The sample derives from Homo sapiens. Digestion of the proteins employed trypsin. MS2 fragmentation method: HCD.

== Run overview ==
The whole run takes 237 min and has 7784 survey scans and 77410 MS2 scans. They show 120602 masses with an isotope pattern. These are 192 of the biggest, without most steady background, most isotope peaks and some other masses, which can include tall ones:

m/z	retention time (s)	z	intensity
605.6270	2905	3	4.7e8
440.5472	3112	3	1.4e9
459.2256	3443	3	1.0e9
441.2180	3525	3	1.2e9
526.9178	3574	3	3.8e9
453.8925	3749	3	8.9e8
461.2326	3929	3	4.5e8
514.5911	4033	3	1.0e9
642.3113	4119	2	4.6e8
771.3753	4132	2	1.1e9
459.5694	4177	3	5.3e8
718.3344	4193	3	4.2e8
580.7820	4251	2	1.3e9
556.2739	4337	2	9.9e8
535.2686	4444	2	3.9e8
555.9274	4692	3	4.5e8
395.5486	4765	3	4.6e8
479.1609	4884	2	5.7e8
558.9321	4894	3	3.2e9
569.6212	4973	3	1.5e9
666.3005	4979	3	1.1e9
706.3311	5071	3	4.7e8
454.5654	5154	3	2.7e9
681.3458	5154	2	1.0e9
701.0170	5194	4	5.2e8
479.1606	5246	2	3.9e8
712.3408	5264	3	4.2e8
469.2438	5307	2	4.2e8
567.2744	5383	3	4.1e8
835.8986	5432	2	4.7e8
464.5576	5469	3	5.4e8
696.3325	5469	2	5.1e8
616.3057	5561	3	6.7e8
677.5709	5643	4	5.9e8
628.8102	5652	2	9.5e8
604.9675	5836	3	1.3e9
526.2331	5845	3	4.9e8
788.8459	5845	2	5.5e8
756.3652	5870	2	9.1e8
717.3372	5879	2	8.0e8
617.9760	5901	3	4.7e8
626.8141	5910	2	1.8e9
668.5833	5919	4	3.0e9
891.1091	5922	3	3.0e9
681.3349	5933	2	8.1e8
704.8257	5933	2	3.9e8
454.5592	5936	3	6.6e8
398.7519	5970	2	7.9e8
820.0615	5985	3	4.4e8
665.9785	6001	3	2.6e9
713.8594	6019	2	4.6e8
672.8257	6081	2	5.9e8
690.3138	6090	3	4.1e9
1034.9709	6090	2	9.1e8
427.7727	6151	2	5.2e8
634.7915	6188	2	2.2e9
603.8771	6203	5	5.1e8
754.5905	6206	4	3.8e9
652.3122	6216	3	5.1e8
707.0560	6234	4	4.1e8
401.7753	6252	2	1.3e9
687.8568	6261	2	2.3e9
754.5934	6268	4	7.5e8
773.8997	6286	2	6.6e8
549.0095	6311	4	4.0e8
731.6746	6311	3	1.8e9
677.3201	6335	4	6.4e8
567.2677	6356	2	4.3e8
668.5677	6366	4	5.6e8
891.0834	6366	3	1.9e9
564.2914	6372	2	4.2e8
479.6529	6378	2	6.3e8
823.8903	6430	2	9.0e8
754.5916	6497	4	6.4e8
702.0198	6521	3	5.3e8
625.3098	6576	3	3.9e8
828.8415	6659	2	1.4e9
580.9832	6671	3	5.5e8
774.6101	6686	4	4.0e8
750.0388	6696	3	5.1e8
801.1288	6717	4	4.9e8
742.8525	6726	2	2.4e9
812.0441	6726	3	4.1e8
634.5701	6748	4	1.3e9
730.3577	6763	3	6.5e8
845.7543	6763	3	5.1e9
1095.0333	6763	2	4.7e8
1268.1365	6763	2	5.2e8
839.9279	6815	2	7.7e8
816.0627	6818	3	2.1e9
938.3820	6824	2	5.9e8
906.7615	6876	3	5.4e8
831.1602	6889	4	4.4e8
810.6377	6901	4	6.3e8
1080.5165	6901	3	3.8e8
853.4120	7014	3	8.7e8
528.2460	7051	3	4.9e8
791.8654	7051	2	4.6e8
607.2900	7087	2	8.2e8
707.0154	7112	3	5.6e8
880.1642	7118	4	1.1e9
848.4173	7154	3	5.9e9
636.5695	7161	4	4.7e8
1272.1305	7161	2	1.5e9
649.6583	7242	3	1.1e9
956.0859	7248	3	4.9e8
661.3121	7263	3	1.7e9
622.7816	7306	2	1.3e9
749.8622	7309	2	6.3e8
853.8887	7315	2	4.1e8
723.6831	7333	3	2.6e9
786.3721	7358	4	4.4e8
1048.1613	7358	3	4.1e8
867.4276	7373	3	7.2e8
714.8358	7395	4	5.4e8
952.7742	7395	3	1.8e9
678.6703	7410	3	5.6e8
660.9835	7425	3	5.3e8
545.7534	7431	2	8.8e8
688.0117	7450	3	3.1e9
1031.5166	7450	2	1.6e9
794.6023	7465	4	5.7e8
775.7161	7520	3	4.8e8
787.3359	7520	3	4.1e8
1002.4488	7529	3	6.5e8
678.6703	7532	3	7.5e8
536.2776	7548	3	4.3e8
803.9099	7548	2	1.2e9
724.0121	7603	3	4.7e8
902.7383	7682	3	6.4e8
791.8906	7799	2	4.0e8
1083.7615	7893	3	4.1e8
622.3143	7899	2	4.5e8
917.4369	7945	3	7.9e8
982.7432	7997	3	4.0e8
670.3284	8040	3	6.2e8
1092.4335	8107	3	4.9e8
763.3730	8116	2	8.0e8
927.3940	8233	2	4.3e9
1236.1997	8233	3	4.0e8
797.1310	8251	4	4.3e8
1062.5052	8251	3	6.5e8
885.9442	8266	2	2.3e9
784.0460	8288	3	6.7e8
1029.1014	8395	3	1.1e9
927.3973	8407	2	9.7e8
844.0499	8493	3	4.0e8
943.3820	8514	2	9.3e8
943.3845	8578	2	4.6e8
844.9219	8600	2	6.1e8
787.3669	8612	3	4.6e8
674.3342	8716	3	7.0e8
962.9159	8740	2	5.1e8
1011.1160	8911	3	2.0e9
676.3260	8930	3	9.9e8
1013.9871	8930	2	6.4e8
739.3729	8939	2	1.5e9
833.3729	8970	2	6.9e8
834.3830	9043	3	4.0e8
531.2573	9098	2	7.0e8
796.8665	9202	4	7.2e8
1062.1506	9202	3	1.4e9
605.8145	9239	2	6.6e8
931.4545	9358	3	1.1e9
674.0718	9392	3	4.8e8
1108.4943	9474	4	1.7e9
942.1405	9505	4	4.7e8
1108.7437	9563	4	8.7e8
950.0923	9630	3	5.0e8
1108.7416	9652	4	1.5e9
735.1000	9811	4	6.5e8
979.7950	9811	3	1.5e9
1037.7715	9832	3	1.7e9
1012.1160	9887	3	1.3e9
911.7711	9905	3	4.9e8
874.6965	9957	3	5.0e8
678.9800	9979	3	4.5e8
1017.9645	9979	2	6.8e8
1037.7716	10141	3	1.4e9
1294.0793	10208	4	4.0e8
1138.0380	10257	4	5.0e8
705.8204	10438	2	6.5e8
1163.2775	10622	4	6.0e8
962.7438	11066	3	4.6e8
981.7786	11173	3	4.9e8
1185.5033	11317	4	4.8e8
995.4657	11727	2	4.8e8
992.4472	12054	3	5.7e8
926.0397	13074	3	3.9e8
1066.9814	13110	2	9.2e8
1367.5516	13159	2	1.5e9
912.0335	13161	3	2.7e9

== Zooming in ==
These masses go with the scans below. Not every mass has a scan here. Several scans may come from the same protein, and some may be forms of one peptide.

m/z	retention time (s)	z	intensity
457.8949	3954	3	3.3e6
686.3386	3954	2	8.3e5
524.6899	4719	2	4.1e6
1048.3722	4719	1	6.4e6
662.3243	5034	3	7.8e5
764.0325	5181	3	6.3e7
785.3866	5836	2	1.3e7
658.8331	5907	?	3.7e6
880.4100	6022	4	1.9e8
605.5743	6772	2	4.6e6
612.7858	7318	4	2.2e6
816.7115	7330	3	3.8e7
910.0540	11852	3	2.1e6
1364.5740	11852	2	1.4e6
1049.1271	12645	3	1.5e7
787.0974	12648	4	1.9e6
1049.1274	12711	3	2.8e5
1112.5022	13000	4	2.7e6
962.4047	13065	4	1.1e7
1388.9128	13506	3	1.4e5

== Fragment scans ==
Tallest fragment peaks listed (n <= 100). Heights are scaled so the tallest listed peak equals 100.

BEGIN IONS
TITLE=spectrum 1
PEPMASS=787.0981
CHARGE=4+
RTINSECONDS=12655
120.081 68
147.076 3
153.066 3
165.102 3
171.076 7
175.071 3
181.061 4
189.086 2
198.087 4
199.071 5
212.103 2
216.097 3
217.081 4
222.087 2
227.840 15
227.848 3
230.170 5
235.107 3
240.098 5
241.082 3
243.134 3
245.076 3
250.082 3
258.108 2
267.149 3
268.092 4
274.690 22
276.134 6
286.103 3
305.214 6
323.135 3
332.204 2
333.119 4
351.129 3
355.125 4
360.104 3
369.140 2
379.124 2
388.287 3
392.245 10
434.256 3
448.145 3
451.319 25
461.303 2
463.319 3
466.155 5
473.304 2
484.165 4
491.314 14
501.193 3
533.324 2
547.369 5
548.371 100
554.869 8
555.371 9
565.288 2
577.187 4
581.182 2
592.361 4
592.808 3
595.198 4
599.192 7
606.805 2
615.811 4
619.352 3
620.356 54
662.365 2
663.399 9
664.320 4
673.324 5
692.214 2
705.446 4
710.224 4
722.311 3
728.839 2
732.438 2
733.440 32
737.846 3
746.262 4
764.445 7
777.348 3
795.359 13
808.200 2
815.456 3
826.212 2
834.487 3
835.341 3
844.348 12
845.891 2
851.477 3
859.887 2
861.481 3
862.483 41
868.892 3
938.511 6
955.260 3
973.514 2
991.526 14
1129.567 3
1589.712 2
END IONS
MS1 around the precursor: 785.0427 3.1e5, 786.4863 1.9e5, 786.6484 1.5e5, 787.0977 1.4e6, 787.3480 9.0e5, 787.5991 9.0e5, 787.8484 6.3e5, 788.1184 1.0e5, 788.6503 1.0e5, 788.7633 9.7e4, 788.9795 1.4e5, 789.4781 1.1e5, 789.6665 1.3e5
Top hit: (tmtpro)-SVELEES(ph)S(ph)TDEDFFQSSTDPK(tmtpro) (confidence 50%); (tmtpro)-SVELEESS(ph)T(ph)DEDFFQSSTDPK(tmtpro) (confidence 25%); (tmtpro)-SVELEES(ph)ST(ph)DEDFFQSSTDPK(tmtpro) (confidence 20%)
Localization is not certain.
From: Serine/threonine-protein kinase LMTK2 (LMTK2, Q8IWU2)
Fragment annotation, taking the likeliest candidate:
120.081,immonium F
147.076,SS-CO internal
171.076,ST-H2O internal
175.071,SS internal
189.086,ST internal
198.087,QS-H2O internal
199.071,TD-H2O internal
216.097,QS internal
217.081,TD internal
243.134,EL internal
245.076,DE internal
274.690,y2++
276.134,FQ internal
305.214,tag ion
332.204,y3++
360.104,DED internal
392.245,b1
451.319,y1
463.319,a2
473.304,b2-H2O
491.314,b2
548.371,y2
592.361,a3
620.356,b3
663.399,y3
705.446,a4
733.440,b4
764.445,y4
834.487,a5
851.477,y5
862.483,b5
938.511,y6
973.514,b6-H2O
991.526,b6

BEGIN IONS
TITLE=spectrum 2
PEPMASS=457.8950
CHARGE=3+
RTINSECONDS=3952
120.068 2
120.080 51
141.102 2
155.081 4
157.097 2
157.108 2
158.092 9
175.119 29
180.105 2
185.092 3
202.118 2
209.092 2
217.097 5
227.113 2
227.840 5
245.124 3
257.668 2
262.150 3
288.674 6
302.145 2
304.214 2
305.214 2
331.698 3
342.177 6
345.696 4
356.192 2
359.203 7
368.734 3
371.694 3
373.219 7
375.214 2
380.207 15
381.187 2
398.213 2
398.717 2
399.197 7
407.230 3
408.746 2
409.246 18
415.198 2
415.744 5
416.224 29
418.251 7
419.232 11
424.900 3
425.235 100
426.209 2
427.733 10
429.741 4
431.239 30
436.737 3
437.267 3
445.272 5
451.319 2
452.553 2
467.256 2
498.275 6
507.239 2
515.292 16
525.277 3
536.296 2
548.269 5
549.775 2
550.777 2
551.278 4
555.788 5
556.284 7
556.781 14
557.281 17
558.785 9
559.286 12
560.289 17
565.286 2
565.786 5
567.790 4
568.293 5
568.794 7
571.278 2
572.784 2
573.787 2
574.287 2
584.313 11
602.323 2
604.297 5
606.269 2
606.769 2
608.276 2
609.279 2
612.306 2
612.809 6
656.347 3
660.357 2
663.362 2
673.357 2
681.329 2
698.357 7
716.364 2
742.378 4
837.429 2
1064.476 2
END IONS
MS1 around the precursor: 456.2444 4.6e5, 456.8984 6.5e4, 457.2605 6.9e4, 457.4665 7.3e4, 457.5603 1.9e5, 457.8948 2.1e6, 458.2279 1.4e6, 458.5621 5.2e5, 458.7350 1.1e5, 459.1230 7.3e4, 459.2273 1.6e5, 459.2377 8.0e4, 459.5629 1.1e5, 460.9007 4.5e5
Top hit: (tmtpro)-DRNS(ph)VGPSR (confidence 99%)
From: DnaJ homolog subfamily B member 4 (DNAJB4, Q9UDY4)
Fragment annotation:
155.081,GP internal
157.097,VG internal
157.108,y1-H2O
158.092,y1-NH3
175.119,y1
180.105,y3++
185.092,PS internal
245.124,y2-NH3
262.150,y2
288.674,b2++
305.214,tag ion
342.177,y3-NH3
345.696,b3++
359.203,y3
380.207,b4-H3PO4++
398.213,y4-H2O
399.197,y4-NH3
416.224,y4
425.235,precursor-H3PO4+++
427.733,y8-H3PO4++
429.741,b5-H3PO4++
507.239,b6++
515.292,y5
584.313,y6-H3PO4
673.357,b3-NH3
698.357,y7-H3PO4

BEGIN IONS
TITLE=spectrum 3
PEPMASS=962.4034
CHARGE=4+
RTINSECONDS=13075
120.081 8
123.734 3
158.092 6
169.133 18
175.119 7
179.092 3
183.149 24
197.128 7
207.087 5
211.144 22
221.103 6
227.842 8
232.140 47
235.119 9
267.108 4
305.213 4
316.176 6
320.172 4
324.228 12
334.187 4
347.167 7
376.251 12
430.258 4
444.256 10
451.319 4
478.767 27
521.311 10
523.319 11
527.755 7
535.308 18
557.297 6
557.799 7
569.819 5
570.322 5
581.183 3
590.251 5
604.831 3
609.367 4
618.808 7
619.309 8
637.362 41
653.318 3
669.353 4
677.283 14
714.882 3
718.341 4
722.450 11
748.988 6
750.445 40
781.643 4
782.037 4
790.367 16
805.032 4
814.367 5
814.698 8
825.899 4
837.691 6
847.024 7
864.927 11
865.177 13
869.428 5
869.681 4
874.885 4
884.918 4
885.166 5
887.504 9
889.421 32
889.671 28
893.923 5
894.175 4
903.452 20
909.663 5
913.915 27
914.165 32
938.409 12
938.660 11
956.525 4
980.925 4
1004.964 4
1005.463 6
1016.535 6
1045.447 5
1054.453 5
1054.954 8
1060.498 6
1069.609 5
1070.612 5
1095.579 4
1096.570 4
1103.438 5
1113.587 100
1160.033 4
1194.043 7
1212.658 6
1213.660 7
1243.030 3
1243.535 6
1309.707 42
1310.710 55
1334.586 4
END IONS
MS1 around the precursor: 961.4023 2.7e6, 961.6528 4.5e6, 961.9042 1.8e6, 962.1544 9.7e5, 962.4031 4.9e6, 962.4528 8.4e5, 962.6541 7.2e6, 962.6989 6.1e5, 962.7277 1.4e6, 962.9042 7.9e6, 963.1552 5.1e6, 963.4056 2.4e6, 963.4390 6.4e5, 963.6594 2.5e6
Top hit: (tmtpro)-AFNLHS(ph)LS(ph)S(ph)ES(ph)EDETEHPVPIILSNEDGR (confidence 40%); (tmtpro)-AFNLHS(ph)LS(ph)SES(ph)EDET(ph)EHPVPIILSNEDGR (confidence 35%); (tmtpro)-AFNLHS(ph)LS(ph)S(ph)ESEDET(ph)EHPVPIILSNEDGR (confidence 25%)
Localization is not certain.
From: Serine/threonine-protein kinase LMTK2 (LMTK2, Q8IWU2)
Fragment annotation, taking the likeliest candidate:
120.081,immonium F
158.092,y1-NH3
169.133,PV-CO internal
175.119,y1
183.149,PI-CO internal
197.128,PV internal
211.144,PI internal
232.140,y2
235.119,HP internal
267.108,EH internal
305.213,tag ion
324.228,PII internal
334.187,HPV internal
347.167,y3
376.251,b1
444.256,b5++
478.767,b6-H3PO4++
523.319,b2
527.755,b6++
535.308,b7-H3PO4++
557.297,y10++
557.799,y10++ isotope
590.251,y5
609.367,a3
618.808,b8-H3PO4++
619.309,b8-H3PO4++ isotope
637.362,b3
677.283,y6
714.882,y13-H2O++
722.450,a4
750.445,b4
790.367,y7
887.504,b5
903.452,y8
956.525,b6-H3PO4
1016.535,y9
1069.609,b7-H3PO4
1070.612,b7-H3PO4 isotope
1095.579,y10-H2O
1096.570,y10-NH3
1113.587,y10
1212.658,y11
1213.660,y11 isotope
1309.707,y12
1310.710,y12 isotope
1334.586,b8

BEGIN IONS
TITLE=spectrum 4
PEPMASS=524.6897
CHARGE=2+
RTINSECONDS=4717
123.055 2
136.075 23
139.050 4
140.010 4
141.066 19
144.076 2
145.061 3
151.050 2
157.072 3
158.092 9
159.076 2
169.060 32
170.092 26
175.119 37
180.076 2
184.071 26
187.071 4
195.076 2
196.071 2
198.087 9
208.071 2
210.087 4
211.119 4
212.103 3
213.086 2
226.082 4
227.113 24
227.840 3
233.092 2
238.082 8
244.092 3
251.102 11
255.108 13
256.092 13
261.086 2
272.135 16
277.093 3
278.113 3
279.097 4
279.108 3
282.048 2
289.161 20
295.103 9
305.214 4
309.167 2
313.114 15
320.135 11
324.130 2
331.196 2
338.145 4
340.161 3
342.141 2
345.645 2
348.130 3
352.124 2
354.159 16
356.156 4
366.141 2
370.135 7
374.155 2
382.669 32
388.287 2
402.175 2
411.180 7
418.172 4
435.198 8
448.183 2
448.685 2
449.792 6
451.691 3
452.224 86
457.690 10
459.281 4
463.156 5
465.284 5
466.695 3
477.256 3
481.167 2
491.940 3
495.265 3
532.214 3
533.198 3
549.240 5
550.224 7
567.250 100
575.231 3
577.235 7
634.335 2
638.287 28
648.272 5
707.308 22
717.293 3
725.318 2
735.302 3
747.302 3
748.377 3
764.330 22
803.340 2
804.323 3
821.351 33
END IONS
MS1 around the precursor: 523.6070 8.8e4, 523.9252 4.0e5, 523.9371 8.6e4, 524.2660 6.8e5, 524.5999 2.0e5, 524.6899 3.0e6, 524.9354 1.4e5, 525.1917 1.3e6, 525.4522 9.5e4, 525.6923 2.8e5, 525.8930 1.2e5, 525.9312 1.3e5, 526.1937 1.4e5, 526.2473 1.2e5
Top hit: (ac)-SGGS(ph)ADYNR (confidence 99%)
From: Eukaryotic initiation factor 4A-II (EIF4A2, Q14240)
Fragment annotation:
136.075,immonium Y
158.092,y1-NH3
159.076,a2
169.060,b2-H2O
175.119,y1
187.071,b2
226.082,b3-H2O
244.092,b3
251.102,DY-CO internal
272.135,y2-NH3
278.113,YN internal
279.097,DY internal
282.048,GGS(ph) internal
289.161,y2
313.114,b4-H3PO4
354.159,y6-H3PO4++
382.669,y7-H3PO4++
411.180,y8-H3PO4++
435.198,y3-NH3
452.224,y3
549.240,y4-H2O
550.224,y4-NH3
567.250,y4
638.287,y5
707.308,y6-H3PO4
764.330,y7-H3PO4
821.351,y8-H3PO4

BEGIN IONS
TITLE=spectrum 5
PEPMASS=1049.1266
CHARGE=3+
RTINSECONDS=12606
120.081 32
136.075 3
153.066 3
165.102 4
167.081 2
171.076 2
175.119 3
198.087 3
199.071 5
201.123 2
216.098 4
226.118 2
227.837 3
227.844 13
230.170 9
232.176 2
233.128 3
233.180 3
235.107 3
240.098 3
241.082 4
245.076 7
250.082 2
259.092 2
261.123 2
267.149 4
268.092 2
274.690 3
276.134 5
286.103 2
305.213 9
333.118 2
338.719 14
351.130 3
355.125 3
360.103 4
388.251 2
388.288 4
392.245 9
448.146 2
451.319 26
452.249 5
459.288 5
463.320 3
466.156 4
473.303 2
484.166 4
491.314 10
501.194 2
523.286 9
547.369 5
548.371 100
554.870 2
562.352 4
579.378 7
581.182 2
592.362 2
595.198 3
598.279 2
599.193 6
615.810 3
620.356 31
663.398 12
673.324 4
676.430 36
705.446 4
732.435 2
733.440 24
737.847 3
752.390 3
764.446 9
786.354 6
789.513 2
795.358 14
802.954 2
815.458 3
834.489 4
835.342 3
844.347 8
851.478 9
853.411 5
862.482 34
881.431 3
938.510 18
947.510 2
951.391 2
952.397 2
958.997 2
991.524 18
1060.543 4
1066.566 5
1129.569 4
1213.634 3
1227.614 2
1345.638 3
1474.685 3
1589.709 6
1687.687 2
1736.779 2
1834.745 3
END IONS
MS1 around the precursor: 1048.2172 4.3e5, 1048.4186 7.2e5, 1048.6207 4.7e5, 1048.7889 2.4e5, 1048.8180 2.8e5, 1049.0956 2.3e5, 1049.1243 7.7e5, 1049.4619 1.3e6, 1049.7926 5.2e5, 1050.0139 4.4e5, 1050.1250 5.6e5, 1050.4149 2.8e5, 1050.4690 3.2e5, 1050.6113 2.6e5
Top hit: (tmtpro)-SVELEES(ph)S(ph)TDEDFFQSSTDPK(tmtpro) (confidence 50%); (tmtpro)-SVELEES(ph)ST(ph)DEDFFQSSTDPK(tmtpro) (confidence 35%); (tmtpro)-SVELEESS(ph)T(ph)DEDFFQSSTDPK(tmtpro) (confidence 15%)
Localization is not certain.
From: Serine/threonine-protein kinase LMTK2 (LMTK2, Q8IWU2)
Fragment annotation, taking the likeliest candidate:
120.081,immonium F
198.087,QS-H2O internal
216.098,QS internal
241.082,EE-H2O internal
245.076,DE internal
259.092,EE internal
274.690,y2++
276.134,FQ internal
305.213,tag ion
360.103,DED internal
392.245,b1
451.319,y1
463.320,a2
473.303,b2-H2O
491.314,b2
548.371,y2
592.362,a3
620.356,b3
663.398,y3
705.446,a4
733.440,b4
764.446,y4
834.489,a5
851.478,y5
862.482,b5
938.510,y6
991.524,b6
1060.543,b7-H3PO4
1066.566,y7
1213.634,y8
1687.687,b12-H3PO4
1834.745,b13-H3PO4

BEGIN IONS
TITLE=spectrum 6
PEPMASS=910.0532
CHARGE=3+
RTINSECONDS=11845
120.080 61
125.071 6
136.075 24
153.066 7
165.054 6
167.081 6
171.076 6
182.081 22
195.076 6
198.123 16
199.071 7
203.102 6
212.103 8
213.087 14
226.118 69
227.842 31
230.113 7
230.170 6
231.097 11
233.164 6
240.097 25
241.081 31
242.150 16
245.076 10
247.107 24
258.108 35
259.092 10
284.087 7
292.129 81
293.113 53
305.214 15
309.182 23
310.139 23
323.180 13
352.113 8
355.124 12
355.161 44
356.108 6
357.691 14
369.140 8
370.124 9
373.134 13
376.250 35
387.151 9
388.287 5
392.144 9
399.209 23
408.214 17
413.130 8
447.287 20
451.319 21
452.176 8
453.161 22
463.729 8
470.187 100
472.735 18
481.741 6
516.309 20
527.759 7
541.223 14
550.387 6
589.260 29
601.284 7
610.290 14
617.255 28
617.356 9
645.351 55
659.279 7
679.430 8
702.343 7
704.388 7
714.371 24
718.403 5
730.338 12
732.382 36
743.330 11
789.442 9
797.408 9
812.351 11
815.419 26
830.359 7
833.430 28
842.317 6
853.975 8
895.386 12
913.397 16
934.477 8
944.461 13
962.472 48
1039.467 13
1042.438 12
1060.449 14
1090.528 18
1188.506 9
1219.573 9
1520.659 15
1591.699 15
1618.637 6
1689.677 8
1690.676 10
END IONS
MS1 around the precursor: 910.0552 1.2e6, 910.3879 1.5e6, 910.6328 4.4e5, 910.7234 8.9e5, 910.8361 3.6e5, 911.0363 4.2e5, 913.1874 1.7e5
Top hit: (tmtpro)-AAS(ph)ESTEQEEGDAPQEDFIQY (confidence 99%)
From: Voltage-dependent calcium channel beta subunit-associated regulatory protein (CBARP, Q8N350)
Fragment annotation:
120.080,immonium F
136.075,immonium Y
182.081,y1
292.129,y2-H2O
293.113,y2-NH3
305.214,tag ion
310.139,y2
355.124,QED-H2O internal
355.161,PQE internal
369.140,EQE-H2O internal
373.134,QED internal
376.250,b1
387.151,EQE internal
392.144,EDF internal
447.287,b2
470.187,PQED internal
516.309,b3-H3PO4
617.255,PQEDF internal
645.351,b4-H3PO4
730.338,PQEDFI internal
732.382,b5-H3PO4
743.330,b4
812.351,b5-H2O
830.359,b5
833.430,b6-H3PO4
913.397,b6-H2O
962.472,b7-H3PO4
1039.467,y8
1042.438,b7-H2O
1060.449,b7
1090.528,b8-H3PO4
1188.506,b8
1219.573,b9-H3PO4
1520.659,b12-H3PO4
1591.699,b13-H3PO4
1618.637,b12
1689.677,b13
1690.676,b13 isotope

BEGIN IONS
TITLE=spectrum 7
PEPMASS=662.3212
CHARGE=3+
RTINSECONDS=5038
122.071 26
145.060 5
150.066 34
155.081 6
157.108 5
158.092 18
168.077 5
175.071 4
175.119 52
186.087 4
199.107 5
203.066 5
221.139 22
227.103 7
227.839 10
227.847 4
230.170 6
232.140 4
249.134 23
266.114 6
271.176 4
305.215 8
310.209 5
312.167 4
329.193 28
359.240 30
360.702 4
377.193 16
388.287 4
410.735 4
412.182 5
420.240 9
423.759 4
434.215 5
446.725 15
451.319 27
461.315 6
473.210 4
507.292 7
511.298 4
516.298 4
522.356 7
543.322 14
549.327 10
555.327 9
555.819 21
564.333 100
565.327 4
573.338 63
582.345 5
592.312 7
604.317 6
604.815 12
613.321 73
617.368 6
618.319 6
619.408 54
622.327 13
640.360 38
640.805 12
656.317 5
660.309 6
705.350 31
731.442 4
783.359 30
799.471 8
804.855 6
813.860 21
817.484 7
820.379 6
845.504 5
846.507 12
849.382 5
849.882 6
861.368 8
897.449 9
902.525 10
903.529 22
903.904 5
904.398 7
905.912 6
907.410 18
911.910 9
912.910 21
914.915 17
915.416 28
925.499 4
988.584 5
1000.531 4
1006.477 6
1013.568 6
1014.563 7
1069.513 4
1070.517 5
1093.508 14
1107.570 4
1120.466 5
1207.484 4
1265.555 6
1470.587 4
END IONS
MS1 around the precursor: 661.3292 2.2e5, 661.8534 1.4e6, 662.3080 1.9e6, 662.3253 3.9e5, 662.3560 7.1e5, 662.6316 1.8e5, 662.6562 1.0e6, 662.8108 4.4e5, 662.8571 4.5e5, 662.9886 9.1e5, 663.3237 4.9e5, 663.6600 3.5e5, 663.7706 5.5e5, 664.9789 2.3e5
Top hit: (tmtpro)-DSGRGDSVSDSGSDALR (confidence 99%)
From: Programmed cell death protein 4 (PDCD4, Q53EL6)
Fragment annotation:
157.108,y1-H2O
158.092,y1-NH3
175.119,y1
271.176,y2-NH3
305.215,tag ion
359.240,y3
360.702,b4++
420.240,b1
446.725,b6++
618.319,y6
640.805,b10++
656.317,precursor-H2O+++
705.350,y7
783.359,y16++
804.855,b14-H2O++
813.860,b14++
820.379,y8
849.382,b15++
849.882,b15++ isotope
905.912,b16++
907.410,y9
1006.477,y10
1093.508,y11
1265.555,y13

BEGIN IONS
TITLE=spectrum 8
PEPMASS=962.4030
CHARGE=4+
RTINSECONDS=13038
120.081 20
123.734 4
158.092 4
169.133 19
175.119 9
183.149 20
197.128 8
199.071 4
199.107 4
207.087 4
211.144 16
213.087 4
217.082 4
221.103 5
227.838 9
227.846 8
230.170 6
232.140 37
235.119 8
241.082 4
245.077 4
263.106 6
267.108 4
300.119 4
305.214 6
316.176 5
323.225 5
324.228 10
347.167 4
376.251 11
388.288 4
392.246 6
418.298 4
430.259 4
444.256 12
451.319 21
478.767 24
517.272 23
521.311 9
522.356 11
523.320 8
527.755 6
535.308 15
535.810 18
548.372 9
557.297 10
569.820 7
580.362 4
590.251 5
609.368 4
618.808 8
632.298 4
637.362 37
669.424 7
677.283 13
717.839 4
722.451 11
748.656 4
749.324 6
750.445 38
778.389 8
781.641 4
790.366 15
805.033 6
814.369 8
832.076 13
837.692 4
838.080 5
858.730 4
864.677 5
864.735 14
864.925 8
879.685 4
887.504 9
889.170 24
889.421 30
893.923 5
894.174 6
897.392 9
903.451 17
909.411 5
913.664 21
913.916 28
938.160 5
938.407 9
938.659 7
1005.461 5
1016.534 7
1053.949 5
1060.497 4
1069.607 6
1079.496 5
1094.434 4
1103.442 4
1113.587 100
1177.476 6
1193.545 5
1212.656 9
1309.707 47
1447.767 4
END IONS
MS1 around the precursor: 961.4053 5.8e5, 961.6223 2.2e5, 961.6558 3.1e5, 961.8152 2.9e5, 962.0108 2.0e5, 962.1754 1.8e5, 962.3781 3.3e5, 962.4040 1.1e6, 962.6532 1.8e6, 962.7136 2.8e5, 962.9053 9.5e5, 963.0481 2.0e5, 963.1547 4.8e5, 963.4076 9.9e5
Top hit: (tmtpro)-AFNLHS(ph)LS(ph)S(ph)ES(ph)EDETEHPVPIILSNEDGR (confidence 35%); (tmtpro)-AFNLHS(ph)LS(ph)SES(ph)EDET(ph)EHPVPIILSNEDGR (confidence 30%); (tmtpro)-AFNLHS(ph)LS(ph)S(ph)ESEDET(ph)EHPVPIILSNEDGR (confidence 20%); (tmtpro)-AFNLHS(ph)LSS(ph)ES(ph)EDET(ph)EHPVPIILSNEDGR (confidence 5%)
Localization is not certain.
From: Serine/threonine-protein kinase LMTK2 (LMTK2, Q8IWU2)
Fragment annotation, taking the likeliest candidate:
120.081,immonium F
158.092,y1-NH3
169.133,PV-CO internal
175.119,y1
183.149,PI-CO internal
197.128,PV internal
211.144,PI internal
217.082,ED-CO internal
232.140,y2
235.119,HP internal
245.077,ED internal
267.108,EH internal
305.214,tag ion
324.228,PII internal
347.167,y3
376.251,b1
444.256,b5++
478.767,b6-H3PO4++
523.320,b2
527.755,b6++
535.308,b7-H3PO4++
535.810,b7-H3PO4++ isotope
557.297,y10++
590.251,y5
609.368,a3
618.808,b8-H3PO4++
637.362,b3
677.283,y6
722.451,a4
750.445,b4
790.366,y7
887.504,b5
903.451,y8
1016.534,y9
1069.607,b7-H3PO4
1113.587,y10
1212.656,y11
1309.707,y12

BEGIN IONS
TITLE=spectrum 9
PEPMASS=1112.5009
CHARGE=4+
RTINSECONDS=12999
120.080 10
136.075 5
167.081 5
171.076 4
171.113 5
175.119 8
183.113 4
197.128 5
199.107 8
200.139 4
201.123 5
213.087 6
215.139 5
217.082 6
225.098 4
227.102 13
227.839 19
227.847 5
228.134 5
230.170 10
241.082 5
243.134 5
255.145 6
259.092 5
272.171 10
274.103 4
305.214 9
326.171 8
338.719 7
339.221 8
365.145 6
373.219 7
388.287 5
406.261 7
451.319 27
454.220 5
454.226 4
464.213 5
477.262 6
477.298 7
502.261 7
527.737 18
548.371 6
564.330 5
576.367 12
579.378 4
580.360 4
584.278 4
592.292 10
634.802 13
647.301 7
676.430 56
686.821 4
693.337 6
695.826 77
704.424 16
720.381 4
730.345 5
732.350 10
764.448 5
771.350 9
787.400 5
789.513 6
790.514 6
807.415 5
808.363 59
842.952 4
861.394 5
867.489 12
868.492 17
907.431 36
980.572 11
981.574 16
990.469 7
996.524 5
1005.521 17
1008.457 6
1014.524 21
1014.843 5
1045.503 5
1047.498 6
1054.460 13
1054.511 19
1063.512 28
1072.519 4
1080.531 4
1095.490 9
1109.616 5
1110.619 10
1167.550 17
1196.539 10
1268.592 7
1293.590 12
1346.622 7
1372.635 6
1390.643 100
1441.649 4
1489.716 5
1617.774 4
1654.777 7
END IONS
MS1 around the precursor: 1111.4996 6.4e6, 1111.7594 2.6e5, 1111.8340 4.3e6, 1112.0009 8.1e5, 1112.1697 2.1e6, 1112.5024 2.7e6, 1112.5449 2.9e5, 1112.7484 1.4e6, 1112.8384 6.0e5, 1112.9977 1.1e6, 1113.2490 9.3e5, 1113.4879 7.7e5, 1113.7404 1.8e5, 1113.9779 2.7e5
Top hit: (tmtpro)-GDDTDVM(ox)LTGDTLSTSLQS(ph)S(ph)PEVQVPPTSFETEETPR (confidence 25%); (tmtpro)-GDDTDVM(ox)LTGDTLSTS(ph)LQSS(ph)PEVQVPPTSFETEETPR (confidence 25%); (tmtpro)-GDDTDVM(ox)LTGDTLS(ph)TSLQSS(ph)PEVQVPPTSFETEETPR (confidence 15%); (tmtpro)-GDDTDVM(ox)LTGDTLST(ph)SLQSS(ph)PEVQVPPTSFETEETPR (confidence 10%); none of these (confidence 25%)
Localization is not certain.
From: Serine/threonine-protein kinase LMTK2 (LMTK2, Q8IWU2), if the peptide is right
Fragment annotation, taking the likeliest candidate:
120.080,immonium F
171.113,PT-CO internal
175.119,y1
183.113,LS-H2O internal
197.128,VP internal
199.107,PT internal
200.139,VQ-CO internal
201.123,LS internal
215.139,LT internal
217.082,DT internal
227.102,PE internal
228.134,VQ internal
241.082,EE-H2O internal
255.145,y2-NH3
259.092,EE internal
272.171,y2
274.103,TGD internal
305.214,tag ion
326.171,PEV internal
373.219,y3
454.226,PEVQ internal
477.262,b2
502.261,y4
592.292,b3
647.301,y11++
686.821,y12-H2O++
693.337,b4
695.826,y12++
732.350,y6
808.363,b5
861.394,y7
907.431,b6
990.469,b7-CH4SO
1008.457,y8
1054.460,b7
1095.490,y9
1167.550,b8
1196.539,y10
1268.592,b9
1293.590,y11
1372.635,y12-H2O
1390.643,y12
1489.716,y13
1617.774,y14
1654.777,b13

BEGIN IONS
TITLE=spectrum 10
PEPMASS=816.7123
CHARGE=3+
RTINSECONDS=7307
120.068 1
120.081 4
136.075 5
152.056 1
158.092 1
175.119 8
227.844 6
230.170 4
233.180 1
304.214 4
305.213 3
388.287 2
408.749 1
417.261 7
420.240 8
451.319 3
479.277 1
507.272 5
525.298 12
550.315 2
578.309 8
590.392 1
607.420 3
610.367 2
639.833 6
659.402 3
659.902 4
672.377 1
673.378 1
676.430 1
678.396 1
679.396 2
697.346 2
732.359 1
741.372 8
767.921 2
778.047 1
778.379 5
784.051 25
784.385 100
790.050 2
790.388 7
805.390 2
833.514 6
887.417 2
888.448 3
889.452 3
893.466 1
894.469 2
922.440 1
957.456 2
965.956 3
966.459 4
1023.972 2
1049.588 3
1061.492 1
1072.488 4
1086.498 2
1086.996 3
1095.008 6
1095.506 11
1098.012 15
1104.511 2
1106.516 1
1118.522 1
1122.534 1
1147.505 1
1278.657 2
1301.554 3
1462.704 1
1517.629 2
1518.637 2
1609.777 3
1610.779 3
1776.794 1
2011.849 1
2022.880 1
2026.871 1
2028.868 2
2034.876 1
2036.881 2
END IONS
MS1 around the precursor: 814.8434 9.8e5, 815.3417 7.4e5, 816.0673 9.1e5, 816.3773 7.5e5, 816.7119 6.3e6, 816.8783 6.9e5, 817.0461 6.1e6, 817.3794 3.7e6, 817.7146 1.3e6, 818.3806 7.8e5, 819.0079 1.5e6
Top hit: (tmtpro)-DSAYFS(ph)DNDSEPEK(tmtpro)R (confidence 99%)
From: Serine/threonine-protein kinase LMTK2 (LMTK2, Q8IWU2)
Fragment annotation:
120.081,immonium F
136.075,immonium Y
158.092,y1-NH3
175.119,y1
304.214,y2++
305.213,tag ion
408.749,y4-NH3++
417.261,y4++
420.240,b1
479.277,a2
507.272,b2
525.298,y6++
550.315,a3
578.309,b3
590.392,y2-NH3
607.420,y2
639.833,y8++
659.402,PEK(tmtpro) internal
697.346,y9++
741.372,b4
784.051,precursor-H3PO4+++
805.390,y11-H3PO4++
833.514,y4
888.448,b5
922.440,y13-H3PO4++
957.456,b6-H3PO4
965.956,y14-H3PO4++
966.459,y14-H3PO4++ isotope
1049.588,y6
1072.488,b7-H3PO4
1278.657,y8
1301.554,b9-H3PO4
1462.704,y10-H3PO4
1517.629,b11-H3PO4
1518.637,b11-H3PO4 isotope
1609.777,y11-H3PO4
1610.779,y11-H3PO4 isotope
2011.849,y14-NH3
2028.868,y14

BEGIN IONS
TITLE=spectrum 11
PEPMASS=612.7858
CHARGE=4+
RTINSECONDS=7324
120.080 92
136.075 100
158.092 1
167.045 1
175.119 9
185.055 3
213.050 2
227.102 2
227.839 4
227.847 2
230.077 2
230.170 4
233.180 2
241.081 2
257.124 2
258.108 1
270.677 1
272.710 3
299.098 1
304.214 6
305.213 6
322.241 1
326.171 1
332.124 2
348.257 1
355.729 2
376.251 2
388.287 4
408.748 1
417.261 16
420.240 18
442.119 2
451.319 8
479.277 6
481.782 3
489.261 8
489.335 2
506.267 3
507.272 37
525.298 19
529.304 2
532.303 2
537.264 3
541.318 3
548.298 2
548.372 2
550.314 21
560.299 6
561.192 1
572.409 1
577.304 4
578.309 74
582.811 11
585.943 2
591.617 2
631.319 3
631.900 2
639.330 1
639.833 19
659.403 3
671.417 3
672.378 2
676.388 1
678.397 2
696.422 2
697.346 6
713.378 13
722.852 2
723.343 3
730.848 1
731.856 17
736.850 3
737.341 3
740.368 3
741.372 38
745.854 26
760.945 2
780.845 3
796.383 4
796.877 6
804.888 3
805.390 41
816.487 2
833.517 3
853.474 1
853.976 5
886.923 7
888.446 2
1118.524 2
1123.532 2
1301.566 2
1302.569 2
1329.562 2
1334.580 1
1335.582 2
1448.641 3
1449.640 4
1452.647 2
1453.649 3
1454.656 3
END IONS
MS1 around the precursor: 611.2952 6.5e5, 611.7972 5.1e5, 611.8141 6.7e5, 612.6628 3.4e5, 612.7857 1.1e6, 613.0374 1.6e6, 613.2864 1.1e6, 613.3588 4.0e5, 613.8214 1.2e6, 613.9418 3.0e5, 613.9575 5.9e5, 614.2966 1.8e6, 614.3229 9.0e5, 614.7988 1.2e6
The same neutral mass as scan 10, at another charge and at about the same time. Shared peaks include scan 10's b5, y1, y2++, y4, y4++, y6++, y8++ and y9++.
Top hit: (tmtpro)-DSAYFS(ph)DNDSEPEK(tmtpro)R (confidence 99%)
From: Serine/threonine-protein kinase LMTK2 (LMTK2, Q8IWU2)
Fragment annotation:
120.080,immonium F
136.075,immonium Y
158.092,y1-NH3
175.119,y1
227.102,EP internal
230.077,DN internal
304.214,y2++
305.213,tag ion
408.748,y4-NH3++
417.261,y4++
420.240,b1
479.277,a2
481.782,y5++
489.261,b2-H2O
507.272,b2
525.298,y6++
550.314,a3
560.299,b3-H2O
578.309,b3
582.811,y7++
631.319,y8-NH3++
639.833,y8++
659.403,PEK(tmtpro) internal
697.346,y9++
713.378,a4
731.856,y10-H3PO4++
741.372,b4
780.845,y10++
805.390,y11-H3PO4++
816.487,y4-NH3
833.517,y4
886.923,y12-H3PO4++
888.446,b5
1301.566,b9-H3PO4
1302.569,b9-H3PO4 isotope

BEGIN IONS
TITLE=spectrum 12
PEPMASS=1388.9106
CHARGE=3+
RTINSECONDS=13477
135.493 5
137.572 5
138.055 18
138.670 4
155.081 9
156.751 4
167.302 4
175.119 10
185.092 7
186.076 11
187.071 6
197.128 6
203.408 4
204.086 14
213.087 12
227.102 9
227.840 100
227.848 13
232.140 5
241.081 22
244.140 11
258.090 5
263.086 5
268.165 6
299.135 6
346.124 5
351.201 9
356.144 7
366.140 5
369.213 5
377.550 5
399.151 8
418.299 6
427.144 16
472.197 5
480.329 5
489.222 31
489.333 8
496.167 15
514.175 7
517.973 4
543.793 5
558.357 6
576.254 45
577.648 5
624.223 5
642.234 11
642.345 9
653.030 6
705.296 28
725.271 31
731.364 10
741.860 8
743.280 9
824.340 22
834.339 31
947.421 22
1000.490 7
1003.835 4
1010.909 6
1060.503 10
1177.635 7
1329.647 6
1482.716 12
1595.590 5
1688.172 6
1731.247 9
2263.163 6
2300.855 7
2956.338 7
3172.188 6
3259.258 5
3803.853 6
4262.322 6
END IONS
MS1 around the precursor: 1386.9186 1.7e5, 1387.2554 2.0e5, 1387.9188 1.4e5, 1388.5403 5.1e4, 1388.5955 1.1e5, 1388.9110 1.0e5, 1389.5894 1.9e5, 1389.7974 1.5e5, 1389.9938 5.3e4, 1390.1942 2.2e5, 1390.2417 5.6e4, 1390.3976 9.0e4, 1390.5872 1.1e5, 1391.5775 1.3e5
Top hit: unknown

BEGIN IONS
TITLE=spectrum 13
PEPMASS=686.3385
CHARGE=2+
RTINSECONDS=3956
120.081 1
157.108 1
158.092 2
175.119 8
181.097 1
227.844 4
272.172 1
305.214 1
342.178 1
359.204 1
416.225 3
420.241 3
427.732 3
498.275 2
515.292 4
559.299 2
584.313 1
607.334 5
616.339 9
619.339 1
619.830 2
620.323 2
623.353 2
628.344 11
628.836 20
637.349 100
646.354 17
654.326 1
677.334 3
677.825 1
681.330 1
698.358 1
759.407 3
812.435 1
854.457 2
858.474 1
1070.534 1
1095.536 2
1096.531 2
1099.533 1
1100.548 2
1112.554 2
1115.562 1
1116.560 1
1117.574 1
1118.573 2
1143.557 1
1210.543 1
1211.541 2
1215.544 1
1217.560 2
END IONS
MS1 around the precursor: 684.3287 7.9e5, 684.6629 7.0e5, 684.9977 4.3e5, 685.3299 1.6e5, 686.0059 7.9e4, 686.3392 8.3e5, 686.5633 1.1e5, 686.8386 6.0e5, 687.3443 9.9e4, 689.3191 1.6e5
The same neutral mass as scan 2, in a different charge state and at about the same time. The peaks in common include scan 2's y1, y3, y4 and y5.
Top hit: (tmtpro)-DRNS(ph)VGPSR (confidence 99%)
From: DnaJ homolog subfamily B member 4 (DNAJB4, Q9UDY4)
Fragment annotation:
157.108,y1-H2O
158.092,y1-NH3
175.119,y1
305.214,tag ion
342.178,y3-NH3
359.204,y3
416.225,y4
420.241,b1
427.732,y8-H3PO4++
515.292,y5
584.313,y6-H3PO4
637.349,precursor-H3PO4++
677.334,precursor-H2O++
677.825,precursor-NH3++
698.358,y7-H3PO4
759.407,b4-H3PO4
854.457,y8-H3PO4
858.474,b5-H3PO4

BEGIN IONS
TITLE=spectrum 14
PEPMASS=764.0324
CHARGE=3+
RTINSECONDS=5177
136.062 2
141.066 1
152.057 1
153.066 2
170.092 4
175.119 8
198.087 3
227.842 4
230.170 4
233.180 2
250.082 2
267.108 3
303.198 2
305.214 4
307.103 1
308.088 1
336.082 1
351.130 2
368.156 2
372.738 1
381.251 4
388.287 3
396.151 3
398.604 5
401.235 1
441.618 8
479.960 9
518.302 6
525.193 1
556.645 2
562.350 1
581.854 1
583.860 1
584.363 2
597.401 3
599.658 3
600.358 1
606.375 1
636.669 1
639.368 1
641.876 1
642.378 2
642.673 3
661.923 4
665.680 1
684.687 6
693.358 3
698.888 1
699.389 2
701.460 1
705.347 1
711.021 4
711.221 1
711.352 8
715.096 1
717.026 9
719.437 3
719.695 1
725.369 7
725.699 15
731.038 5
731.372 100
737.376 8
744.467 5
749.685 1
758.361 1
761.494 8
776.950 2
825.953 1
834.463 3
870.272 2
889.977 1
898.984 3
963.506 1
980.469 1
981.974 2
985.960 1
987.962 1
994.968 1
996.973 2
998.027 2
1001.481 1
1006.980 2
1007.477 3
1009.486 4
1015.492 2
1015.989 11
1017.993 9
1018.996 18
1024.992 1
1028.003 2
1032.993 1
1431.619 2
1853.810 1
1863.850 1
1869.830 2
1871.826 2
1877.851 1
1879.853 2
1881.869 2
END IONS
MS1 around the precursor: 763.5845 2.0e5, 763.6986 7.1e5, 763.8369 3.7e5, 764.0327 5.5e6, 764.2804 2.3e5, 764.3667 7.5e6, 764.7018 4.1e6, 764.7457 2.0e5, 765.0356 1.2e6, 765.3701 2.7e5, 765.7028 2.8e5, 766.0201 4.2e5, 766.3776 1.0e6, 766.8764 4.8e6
Top hit: no confident match

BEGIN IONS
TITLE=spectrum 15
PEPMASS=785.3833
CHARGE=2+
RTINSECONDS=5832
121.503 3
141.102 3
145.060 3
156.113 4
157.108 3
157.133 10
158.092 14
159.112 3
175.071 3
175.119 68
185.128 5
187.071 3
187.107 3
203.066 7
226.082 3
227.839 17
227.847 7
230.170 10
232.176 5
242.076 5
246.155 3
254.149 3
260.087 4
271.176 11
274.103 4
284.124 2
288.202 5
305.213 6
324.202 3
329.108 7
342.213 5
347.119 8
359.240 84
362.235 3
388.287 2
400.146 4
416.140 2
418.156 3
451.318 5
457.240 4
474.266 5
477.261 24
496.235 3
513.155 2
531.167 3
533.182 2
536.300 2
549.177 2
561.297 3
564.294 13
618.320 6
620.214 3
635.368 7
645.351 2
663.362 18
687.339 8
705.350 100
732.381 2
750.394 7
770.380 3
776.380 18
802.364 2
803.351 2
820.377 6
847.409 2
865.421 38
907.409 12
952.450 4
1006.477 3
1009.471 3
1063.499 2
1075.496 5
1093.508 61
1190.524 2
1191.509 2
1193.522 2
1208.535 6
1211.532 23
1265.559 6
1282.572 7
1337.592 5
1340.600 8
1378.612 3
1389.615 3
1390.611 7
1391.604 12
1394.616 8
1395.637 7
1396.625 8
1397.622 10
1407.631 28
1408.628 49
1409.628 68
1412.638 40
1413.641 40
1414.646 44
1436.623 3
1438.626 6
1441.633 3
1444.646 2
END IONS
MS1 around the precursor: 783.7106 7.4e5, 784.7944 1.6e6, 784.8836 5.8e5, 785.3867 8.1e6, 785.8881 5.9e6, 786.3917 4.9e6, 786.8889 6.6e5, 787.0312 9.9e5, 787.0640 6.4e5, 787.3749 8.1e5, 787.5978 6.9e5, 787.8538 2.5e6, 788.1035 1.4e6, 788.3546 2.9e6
Against scan 7, the neutral mass is about 415.19 Da lighter. Recurring here: that scan's y1, y3, y6, y7, y8, y9, y10 and y11.
Top hit: (tmtpro)-GDSVSDSGSDALR (confidence 90%)
From: Programmed cell death protein 4 (PDCD4, Q53EL6)
Fragment annotation:
145.060,SG internal
157.108,y1-H2O
157.133,AL-CO internal
158.092,y1-NH3
159.112,SV-CO internal
175.071,DS-CO internal
175.119,y1
185.128,AL internal
187.071,DA internal
187.107,SV internal
203.066,DS internal
242.076,DSG-H2O internal
260.087,DSG internal
271.176,y2-NH3
274.103,SDA internal
288.202,y2
305.213,tag ion
342.213,y3-NH3
347.119,SDSG internal
359.240,y3
362.235,b1
457.240,y4-NH3
474.266,y4
477.261,b2
536.300,a3
561.297,y5
564.294,b3
618.320,y6
635.368,a4
645.351,b4-H2O
663.362,b4
687.339,y7-H2O
705.350,y7
732.381,b5-H2O
750.394,b5
776.380,precursor-H2O++
802.364,y8-H2O
803.351,y8-NH3
820.377,y8
847.409,b6-H2O
865.421,b6
907.409,y9
952.450,b7
1006.477,y10
1009.471,b8
1075.496,y11-H2O
1093.508,y11
1190.524,y12-H2O
1191.509,y12-NH3
1193.522,b10-H2O
1208.535,y12
1211.532,b10
1282.572,b11

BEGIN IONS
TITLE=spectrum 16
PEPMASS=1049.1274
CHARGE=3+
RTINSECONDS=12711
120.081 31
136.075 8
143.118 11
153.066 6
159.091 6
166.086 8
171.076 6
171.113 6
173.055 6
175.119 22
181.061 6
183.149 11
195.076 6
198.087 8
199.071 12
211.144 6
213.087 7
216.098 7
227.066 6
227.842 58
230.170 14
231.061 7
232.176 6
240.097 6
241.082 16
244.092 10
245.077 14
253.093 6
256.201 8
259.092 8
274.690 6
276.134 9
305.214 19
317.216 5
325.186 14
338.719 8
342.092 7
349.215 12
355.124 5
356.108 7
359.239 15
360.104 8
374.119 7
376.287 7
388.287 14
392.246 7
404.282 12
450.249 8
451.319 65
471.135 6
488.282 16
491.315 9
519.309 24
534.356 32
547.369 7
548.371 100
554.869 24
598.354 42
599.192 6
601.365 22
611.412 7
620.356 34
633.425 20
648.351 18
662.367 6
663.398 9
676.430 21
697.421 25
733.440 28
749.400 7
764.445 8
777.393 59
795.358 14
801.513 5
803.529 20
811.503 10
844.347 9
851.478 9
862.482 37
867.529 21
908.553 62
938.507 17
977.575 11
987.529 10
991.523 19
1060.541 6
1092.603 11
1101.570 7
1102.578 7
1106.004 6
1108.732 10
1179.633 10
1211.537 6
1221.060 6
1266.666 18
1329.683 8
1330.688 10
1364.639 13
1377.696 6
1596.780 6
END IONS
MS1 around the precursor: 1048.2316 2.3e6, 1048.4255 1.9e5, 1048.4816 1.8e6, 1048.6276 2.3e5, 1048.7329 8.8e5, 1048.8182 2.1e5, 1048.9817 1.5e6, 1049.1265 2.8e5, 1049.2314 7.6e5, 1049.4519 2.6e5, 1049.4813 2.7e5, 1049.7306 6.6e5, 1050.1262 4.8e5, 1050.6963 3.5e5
Top hit: (tmtpro)-SVELEES(ph)S(ph)TDEDFFQSSTDPK(tmtpro) (confidence 55%); (tmtpro)-SVELEES(ph)ST(ph)DEDFFQSSTDPK(tmtpro) (confidence 25%); (tmtpro)-SVELEESS(ph)T(ph)DEDFFQSSTDPK(tmtpro) (confidence 15%)
Localization is not certain.
From: Serine/threonine-protein kinase LMTK2 (LMTK2, Q8IWU2)
Fragment annotation, taking the likeliest candidate:
120.081,immonium F
274.690,y2++
305.214,tag ion
342.092,DED-H2O internal
360.104,DED internal
392.246,b1
451.319,y1
491.315,b2
548.371,y2
620.356,b3
663.398,y3
733.440,b4
764.445,y4
851.478,y5
862.482,b5
938.507,y6
991.523,b6
1060.541,b7-H3PO4

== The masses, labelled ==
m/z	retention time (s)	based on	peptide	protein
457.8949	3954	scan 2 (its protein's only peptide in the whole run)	(tmtpro)-DRNS(ph)VGPSR	DNAJB4 (rests on one peptide)
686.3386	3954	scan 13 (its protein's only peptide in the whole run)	(tmtpro)-DRNS(ph)VGPSR	DNAJB4 (rests on one peptide)
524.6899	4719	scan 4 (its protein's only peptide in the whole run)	(ac)-SGGS(ph)ADYNR	EIF4A2 (rests on one peptide)
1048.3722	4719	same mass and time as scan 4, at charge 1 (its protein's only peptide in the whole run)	(ac)-SGGS(ph)ADYNR	EIF4A2 (rests on one peptide)
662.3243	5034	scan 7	(tmtpro)-DSGRGDSVSDSGSDALR	PDCD4
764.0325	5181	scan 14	no label	-
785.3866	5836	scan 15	(tmtpro)-GDSVSDSGSDALR	PDCD4
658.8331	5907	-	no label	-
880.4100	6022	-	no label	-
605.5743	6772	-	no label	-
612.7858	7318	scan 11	(tmtpro)-DSAYFS(ph)DNDSEPEK(tmtpro)R	LMTK2
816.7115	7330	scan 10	(tmtpro)-DSAYFS(ph)DNDSEPEK(tmtpro)R	LMTK2
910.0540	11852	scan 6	(tmtpro)-AAS(ph)ESTEQEEGDAPQEDFIQY	CBARP
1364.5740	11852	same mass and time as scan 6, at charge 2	(tmtpro)-AAS(ph)ESTEQEEGDAPQEDFIQY	CBARP
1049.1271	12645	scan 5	(tmtpro)-SVELEES(ph)S(ph)TDEDFFQSSTDPK(tmtpro) (site uncertain)	LMTK2
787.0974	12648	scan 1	(tmtpro)-SVELEES(ph)S(ph)TDEDFFQSSTDPK(tmtpro) (site uncertain)	LMTK2
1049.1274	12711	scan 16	(tmtpro)-SVELEES(ph)S(ph)TDEDFFQSSTDPK(tmtpro) (site uncertain)	LMTK2
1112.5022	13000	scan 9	(tmtpro)-GDDTDVM(ox)LTGDTLSTSLQS(ph)S(ph)PEVQVPPTSFETEETPR (only a guess)	LMTK2, if the peptide is right
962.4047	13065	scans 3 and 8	(tmtpro)-AFNLHS(ph)LS(ph)S(ph)ES(ph)EDETEHPVPIILSNEDGR (site uncertain)	LMTK2
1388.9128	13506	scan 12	no label	-

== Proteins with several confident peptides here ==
- Scans 1, 3, 5, 8, 10, 11 and 16: 3 peptides of Serine/threonine-protein kinase LMTK2 (LMTK2, Q8IWU2). These scans cover residues 594-614, 1102-1116 and 1300-1328 of its 1503 residues. Scan 9 may belong here too.
- Scans 7 and 15: 2 peptides of Programmed cell death protein 4 (PDCD4, Q53EL6). These scans cover residues 70-86 of its 469 residues.